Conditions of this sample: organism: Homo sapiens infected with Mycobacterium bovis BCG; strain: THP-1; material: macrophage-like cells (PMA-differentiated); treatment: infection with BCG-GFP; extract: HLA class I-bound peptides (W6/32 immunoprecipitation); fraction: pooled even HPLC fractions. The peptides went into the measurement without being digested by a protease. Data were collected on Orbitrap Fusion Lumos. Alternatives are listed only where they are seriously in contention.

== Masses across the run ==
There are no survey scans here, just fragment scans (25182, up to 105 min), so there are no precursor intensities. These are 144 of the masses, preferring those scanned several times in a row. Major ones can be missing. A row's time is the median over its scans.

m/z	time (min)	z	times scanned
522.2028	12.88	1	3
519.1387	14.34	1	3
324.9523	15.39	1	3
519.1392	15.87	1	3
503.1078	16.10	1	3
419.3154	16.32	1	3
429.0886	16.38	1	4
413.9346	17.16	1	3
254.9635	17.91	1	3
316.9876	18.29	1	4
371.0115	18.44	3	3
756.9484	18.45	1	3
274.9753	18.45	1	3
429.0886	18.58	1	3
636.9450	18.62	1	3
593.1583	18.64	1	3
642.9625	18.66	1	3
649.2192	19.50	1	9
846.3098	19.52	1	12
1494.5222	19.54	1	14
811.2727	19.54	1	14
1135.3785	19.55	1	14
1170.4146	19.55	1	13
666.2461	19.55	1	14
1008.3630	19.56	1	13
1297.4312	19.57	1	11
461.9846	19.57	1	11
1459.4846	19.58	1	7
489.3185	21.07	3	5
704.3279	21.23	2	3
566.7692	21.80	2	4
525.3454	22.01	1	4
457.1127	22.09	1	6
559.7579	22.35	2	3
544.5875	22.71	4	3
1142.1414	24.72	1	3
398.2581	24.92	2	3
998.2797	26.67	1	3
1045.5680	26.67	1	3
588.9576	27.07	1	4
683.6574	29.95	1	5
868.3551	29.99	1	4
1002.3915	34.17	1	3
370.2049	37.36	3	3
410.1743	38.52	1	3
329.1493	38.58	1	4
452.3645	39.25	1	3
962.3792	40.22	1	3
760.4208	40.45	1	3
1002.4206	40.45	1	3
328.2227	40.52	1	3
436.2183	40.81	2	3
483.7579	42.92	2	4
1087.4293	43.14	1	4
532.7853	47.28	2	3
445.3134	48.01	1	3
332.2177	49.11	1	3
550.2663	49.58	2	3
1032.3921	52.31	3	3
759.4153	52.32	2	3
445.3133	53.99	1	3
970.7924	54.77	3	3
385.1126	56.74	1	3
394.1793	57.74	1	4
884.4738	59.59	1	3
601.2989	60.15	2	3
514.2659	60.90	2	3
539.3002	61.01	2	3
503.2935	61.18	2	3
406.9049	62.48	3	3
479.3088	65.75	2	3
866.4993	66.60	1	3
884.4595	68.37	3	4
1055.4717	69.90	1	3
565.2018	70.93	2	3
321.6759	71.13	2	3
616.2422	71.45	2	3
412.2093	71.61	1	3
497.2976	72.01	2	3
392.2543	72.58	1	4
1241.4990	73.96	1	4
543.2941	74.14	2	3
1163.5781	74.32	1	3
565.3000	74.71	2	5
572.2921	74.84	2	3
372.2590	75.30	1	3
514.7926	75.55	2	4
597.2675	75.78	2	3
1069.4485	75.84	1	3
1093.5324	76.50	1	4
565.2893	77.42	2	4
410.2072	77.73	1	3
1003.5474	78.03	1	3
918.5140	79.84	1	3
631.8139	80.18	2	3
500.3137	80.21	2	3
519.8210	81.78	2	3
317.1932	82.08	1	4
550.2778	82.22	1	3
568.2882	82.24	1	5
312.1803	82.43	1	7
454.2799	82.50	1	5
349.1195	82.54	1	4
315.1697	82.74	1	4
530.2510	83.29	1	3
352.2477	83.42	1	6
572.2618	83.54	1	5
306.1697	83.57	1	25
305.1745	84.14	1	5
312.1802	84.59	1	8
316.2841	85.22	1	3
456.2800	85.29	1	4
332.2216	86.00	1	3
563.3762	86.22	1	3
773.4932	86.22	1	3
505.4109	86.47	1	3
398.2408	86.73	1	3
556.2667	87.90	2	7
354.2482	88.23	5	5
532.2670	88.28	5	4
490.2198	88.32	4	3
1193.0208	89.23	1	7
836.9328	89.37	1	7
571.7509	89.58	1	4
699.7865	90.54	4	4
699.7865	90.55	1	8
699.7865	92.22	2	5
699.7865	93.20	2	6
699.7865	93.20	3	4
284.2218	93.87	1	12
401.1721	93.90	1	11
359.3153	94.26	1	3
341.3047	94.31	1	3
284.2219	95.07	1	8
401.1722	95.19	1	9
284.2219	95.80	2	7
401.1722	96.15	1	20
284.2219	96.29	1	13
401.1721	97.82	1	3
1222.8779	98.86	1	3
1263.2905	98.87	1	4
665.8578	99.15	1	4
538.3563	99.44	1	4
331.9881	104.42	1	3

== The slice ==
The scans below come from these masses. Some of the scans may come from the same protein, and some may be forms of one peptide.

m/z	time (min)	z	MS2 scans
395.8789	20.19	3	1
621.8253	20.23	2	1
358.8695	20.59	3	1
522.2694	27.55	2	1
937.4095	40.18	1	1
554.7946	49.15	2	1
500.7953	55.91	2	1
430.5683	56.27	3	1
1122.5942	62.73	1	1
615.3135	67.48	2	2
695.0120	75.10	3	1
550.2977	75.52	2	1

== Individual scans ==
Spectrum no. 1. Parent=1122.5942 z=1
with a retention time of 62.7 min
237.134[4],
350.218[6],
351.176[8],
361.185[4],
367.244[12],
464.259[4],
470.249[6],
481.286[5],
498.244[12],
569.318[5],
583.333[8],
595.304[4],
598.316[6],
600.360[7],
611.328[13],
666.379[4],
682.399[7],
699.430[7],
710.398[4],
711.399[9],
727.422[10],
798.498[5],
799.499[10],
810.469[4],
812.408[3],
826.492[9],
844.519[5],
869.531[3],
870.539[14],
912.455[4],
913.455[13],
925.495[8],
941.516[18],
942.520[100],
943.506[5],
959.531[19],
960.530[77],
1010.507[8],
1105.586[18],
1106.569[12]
Assignments: 912.455 [y7], 367.244 [b3], 481.286 [b4], 727.422 [b6], 826.492 [b7], 941.516 [b8], 464.259 [b4-NH3], 611.328 [b5-NH3], 710.398 [b6-NH3], 699.430 [a6], 798.498 [a7], 361.185 [internal NFV]
Candidates:
- LPRNFVVDY, 99%

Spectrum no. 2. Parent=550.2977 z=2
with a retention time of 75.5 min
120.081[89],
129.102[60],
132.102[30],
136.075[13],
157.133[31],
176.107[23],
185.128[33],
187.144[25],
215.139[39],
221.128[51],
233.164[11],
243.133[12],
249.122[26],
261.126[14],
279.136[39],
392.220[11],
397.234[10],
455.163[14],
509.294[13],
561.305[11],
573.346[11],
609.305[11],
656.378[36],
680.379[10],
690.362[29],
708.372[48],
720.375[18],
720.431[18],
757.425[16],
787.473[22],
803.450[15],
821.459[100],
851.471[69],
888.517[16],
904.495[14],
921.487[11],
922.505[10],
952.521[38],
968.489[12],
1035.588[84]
Assignments: 132.102 [y1], 279.136 [y2], 392.220 [y3], 720.431 [y6], 851.471 [y7], 952.521 [y8], 249.122 [b2], 609.305 [b5], 708.372 [b6], 821.459 [b7], 968.489 [b8], 215.139 [y2-CH4SO], 261.126 [y2-H2O], 787.473 [y7-CH4SO], 888.517 [y8-CH4SO], 690.362 [b6-H2O], 803.450 [b7-H2O], 904.495 [b8-CH4SO], 221.128 [a2], 680.379 [a6], 120.081 [F immonium]
Candidates:
- FTMKTVLM[Oxidation]L, 99%

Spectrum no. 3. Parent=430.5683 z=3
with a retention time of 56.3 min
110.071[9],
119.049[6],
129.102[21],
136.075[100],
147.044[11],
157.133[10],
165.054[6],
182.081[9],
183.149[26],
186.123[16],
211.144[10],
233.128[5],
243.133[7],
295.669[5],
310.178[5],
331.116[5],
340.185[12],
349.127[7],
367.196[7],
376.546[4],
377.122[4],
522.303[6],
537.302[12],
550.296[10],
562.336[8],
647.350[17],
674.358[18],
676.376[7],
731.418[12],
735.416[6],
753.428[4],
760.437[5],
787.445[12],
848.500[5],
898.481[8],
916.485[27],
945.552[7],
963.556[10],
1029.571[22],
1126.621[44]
Assignments: 182.081 [y1], 310.178 [y2], 367.196 [y3], 537.302 [y5], 674.358 [y6], 787.445 [y7], 916.485 [y8], 1029.571 [y9], 1126.621 [y10], 898.481 [y8-H2O], 233.128 [a2], 183.149 [internal PI-CO], 186.123 [internal GK], 211.144 [internal PI], 243.133 [internal IE], 340.185 [internal PIE], 647.350 [internal PIELHG], 110.071 [H immonium], 136.075 [Y immonium]
Candidates:
- YPIELHGIGKY, 99%

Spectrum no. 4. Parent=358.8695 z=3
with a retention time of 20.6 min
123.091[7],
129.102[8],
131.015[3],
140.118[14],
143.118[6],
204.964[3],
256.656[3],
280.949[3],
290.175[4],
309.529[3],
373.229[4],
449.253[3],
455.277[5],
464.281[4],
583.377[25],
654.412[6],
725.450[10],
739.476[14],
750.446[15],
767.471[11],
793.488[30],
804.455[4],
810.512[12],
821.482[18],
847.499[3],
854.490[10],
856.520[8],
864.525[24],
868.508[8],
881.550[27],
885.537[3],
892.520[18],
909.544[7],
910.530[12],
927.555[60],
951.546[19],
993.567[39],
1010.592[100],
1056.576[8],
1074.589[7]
Assignments: 256.656 [b4++], 767.471 [b6], 909.544 [b8], 455.277 [b8++], 854.490 [y8-CH4SO], 750.446 [b6-NH3], 821.482 [b7-NH3], 892.520 [b8-NH3], 739.476 [a6], 881.550 [a8], 1074.589 [p]
Candidates:
- RAQRVRAAM[Oxidation], 90%

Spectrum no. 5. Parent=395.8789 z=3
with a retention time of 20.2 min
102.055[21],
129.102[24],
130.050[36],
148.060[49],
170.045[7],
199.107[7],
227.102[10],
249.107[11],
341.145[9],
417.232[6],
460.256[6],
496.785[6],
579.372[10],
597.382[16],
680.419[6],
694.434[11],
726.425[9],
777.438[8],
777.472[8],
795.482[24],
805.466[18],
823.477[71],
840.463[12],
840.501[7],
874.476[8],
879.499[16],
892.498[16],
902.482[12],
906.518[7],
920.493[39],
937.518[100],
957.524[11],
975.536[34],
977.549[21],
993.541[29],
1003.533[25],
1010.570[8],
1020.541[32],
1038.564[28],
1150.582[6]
Assignments: 148.060 [y1], 249.107 [y2], 597.382 [b5], 694.434 [b6], 823.477 [b7], 937.518 [b8], 1038.564 [b9], 130.050 [y1-H2O], 579.372 [b5-H2O], 805.466 [b7-H2O], 920.493 [b8-NH3], 460.256 [b8-H2O++], 795.482 [a7], 1010.570 [a9], 199.107 [internal PE-CO], 227.102 [internal PE], 341.145 [internal PEN], 102.055 [E immonium]
Candidates:
- PKRKSPENTE, 98%

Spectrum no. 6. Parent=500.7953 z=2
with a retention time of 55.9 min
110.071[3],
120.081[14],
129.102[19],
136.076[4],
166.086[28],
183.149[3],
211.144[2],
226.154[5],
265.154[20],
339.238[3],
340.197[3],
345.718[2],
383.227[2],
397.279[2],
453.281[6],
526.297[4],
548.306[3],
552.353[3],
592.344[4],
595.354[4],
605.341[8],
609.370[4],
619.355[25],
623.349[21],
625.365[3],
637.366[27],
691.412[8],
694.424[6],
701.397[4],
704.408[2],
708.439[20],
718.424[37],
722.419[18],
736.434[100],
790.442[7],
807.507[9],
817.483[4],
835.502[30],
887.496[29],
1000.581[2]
Assignments: 166.086 [y1], 265.154 [y2], 548.306 [y5], 790.442 [y7], 887.496 [y8], 211.144 [b2], 339.238 [b3], 453.281 [b4], 637.366 [b6], 736.434 [b7], 835.502 [b8], 619.355 [b6-H2O], 718.424 [b7-H2O], 183.149 [a2], 609.370 [a6], 708.439 [a7], 807.507 [a8], 1000.581 [p], 226.154 [internal PK], 340.197 [internal PKN], 383.227 [internal PSVV], 623.349 [internal PKNPSV], 120.081 [F immonium]
Candidates:
- LPKNPSVVF, 99%

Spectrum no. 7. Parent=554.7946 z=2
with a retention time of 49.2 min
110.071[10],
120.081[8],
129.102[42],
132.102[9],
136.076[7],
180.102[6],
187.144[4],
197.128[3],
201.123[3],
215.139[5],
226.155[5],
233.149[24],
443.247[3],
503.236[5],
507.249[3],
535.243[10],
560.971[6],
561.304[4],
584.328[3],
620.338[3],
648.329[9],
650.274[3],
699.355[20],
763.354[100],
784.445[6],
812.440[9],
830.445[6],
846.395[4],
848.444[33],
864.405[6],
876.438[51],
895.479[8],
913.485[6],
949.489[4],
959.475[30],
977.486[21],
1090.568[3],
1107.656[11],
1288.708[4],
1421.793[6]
Assignments: 132.102 [y1], 233.149 [y2], 535.243 [b4], 648.329 [b5], 763.354 [b6], 876.438 [b7], 977.486 [b8], 215.139 [y2-H2O], 443.247 [y4-H2O], 830.445 [y7-H2O], 197.128 [b2-CH4SO], 584.328 [b5-CH4SO], 699.355 [b6-CH4SO], 812.440 [b7-CH4SO], 913.485 [b8-CH4SO], 959.475 [b8-H2O], 507.249 [a4], 848.444 [a7], 949.489 [a8], 503.236 [internal HHID], 110.071 [H immonium]
Candidates:
- IM[Oxidation]HHIDITL, 99%

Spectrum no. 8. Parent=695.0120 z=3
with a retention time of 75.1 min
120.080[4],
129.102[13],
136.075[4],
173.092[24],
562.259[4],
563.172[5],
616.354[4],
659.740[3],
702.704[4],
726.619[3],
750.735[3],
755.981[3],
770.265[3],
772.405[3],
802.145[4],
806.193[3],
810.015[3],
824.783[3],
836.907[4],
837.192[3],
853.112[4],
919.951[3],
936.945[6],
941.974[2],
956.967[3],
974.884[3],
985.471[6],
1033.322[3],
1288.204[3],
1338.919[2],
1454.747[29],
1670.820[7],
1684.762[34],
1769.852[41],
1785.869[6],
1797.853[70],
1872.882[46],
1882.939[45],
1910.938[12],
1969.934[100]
Assignments: 173.092 [y2], 1454.747 [y12], 1670.820 [y14], 1872.882 [y16], 936.945 [y16++], 1969.934 [y17], 985.471 [y17++], 1797.853 [b15], 1910.938 [b16], 1769.852 [a15], 1882.939 [a16], 120.080 [F immonium], 136.075 [Y immonium]
Candidates:
- IPSDTDFRIYRDFGNIPG, 90%

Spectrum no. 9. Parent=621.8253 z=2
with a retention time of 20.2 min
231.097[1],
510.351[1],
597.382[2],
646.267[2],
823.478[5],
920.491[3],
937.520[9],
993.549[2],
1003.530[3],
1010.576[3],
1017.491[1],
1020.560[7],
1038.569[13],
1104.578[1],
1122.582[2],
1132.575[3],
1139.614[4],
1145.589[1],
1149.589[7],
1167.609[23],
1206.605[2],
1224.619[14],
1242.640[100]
Compared with scan 5, this peptide measures about 57.02 Da heavier. The peaks in common include scan 5's b5, b7, b8 and b9.
Assignments: 646.267 [y6], 1017.491 [y9], 1145.589 [y10], 510.351 [b4], 597.382 [b5], 823.478 [b7], 937.520 [b8], 1038.569 [b9], 1167.609 [b10], 920.491 [b8-NH3], 1020.560 [b9-H2O], 1149.589 [b10-H2O], 1010.576 [a9], 1139.614 [a10], 1242.640 [p]
Candidates:
- PKRKSPENTEG, 99%

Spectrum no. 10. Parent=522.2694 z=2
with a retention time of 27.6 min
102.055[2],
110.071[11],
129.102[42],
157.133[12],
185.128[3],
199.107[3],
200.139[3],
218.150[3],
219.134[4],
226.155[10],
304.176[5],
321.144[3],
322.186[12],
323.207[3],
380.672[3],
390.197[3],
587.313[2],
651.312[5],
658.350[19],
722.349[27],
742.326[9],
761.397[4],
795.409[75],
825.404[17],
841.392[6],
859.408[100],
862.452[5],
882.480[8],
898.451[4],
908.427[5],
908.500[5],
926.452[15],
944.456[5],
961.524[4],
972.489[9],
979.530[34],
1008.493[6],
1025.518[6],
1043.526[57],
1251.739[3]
Assignments: 219.134 [y2], 651.312 [y5], 722.349 [y6], 859.408 [y7], 972.489 [y8], 185.128 [b2], 322.186 [b3], 825.404 [b7], 926.452 [b8], 587.313 [y5-CH4SO], 658.350 [y6-CH4SO], 795.409 [y7-CH4SO], 841.392 [y7-H2O], 304.176 [b3-H2O], 862.452 [b8-CH4SO], 157.133 [a2], 898.451 [a8], 1043.526 [p], 102.055 [E immonium], 110.071 [H immonium]
Candidates:
- ALHARM[Oxidation]ETV, 99%

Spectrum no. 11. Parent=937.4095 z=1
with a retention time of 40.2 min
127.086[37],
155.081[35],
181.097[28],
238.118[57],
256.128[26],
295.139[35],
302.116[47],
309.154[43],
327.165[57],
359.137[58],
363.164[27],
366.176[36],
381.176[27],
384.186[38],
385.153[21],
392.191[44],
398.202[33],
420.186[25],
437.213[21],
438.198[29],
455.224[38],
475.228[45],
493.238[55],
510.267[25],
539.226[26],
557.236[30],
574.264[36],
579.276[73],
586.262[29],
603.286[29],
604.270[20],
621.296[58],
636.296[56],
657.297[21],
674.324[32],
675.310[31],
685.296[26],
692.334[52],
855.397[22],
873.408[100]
Assignments: 381.176 [y3], 579.276 [y5], 636.296 [y6], 155.081 [b2], 302.116 [b3], 359.137 [b4], 557.236 [b6], 685.296 [b7], 363.164 [y3-H2O], 238.118 [b3-CH4SO], 295.139 [b4-CH4SO], 392.191 [b5-CH4SO], 493.238 [b6-CH4SO], 539.226 [b6-H2O], 621.296 [b7-CH4SO], 692.334 [b8-CH4SO], 127.086 [a2], 657.297 [a7], 873.408 [p-CH4SO], 256.128 [internal GPT], 309.154 [internal PTQ-H2O], 327.165 [internal PTQ], 384.186 [internal GPTQ], 398.202 [internal PTQA]
Candidates:
- GPM[Oxidation]GPTQAY, 99%

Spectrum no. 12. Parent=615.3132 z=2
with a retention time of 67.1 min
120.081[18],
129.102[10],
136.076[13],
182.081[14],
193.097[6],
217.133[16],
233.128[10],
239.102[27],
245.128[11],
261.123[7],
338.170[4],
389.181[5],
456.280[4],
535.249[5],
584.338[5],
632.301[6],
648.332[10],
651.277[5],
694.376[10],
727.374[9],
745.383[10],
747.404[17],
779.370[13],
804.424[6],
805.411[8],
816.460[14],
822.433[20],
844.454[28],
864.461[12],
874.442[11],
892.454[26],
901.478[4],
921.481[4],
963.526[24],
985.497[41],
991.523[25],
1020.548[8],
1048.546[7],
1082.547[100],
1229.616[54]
Assignments: 182.081 [y1], 239.102 [y2], 338.170 [y3], 694.376 [y6], 822.433 [y7], 985.497 [y8], 1082.547 [y9], 245.128 [b2], 651.277 [b5], 779.370 [b6], 892.454 [b7], 991.523 [b8], 1048.546 [b9], 804.424 [y7-H2O], 805.411 [y7-NH3], 874.442 [b7-H2O], 217.133 [a2], 864.461 [a7], 963.526 [a8], 1020.548 [a9], 1229.616 [p], 233.128 [internal PY-CO], 261.123 [internal PY], 389.181 [internal PYQ], 456.280 [internal DKLV], 535.249 [internal YQDK], 632.301 [internal PYQDK], 745.383 [internal PYQDKL], 120.081 [F immonium], 136.076 [Y immonium]
Candidates:
- FPYQDKLVGY, 99%

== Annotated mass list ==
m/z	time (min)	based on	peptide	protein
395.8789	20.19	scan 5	PKRKSPENTE	HMGN3
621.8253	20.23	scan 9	PKRKSPENTEG	HMGN3
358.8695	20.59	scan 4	RAQRVRAAM[Oxidation]	CTNNB1
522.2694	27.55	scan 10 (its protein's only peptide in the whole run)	ALHARM[Oxidation]ETV	ELL2 (rests on one peptide)
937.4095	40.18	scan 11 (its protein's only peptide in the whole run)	GPM[Oxidation]GPTQAY	ZMIZ1 (rests on one peptide)
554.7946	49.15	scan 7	IM[Oxidation]HHIDITL	NIPBL
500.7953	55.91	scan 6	LPKNPSVVF	FRYL
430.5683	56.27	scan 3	YPIELHGIGKY	MBD4
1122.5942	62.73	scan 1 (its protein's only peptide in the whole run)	LPRNFVVDY	CCL4 (or a close relative) (rests on one peptide)
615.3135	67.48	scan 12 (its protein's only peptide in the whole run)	FPYQDKLVGY	CHAC2 (rests on one peptide)
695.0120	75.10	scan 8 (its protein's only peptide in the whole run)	IPSDTDFRIYRDFGNIPG	ERMP1 (rests on one peptide)
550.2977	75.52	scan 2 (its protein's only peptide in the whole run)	FTMKTVLM[Oxidation]L	CSNK1A1L (or a close relative) (rests on one peptide)

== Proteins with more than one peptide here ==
- Scans 5 and 9: 2 peptides of High mobility group nucleosome-binding domain-containing protein 3 (HMGN3, Q15651, Homo sapiens). These scans cover residues 2-12 of its 99 residues.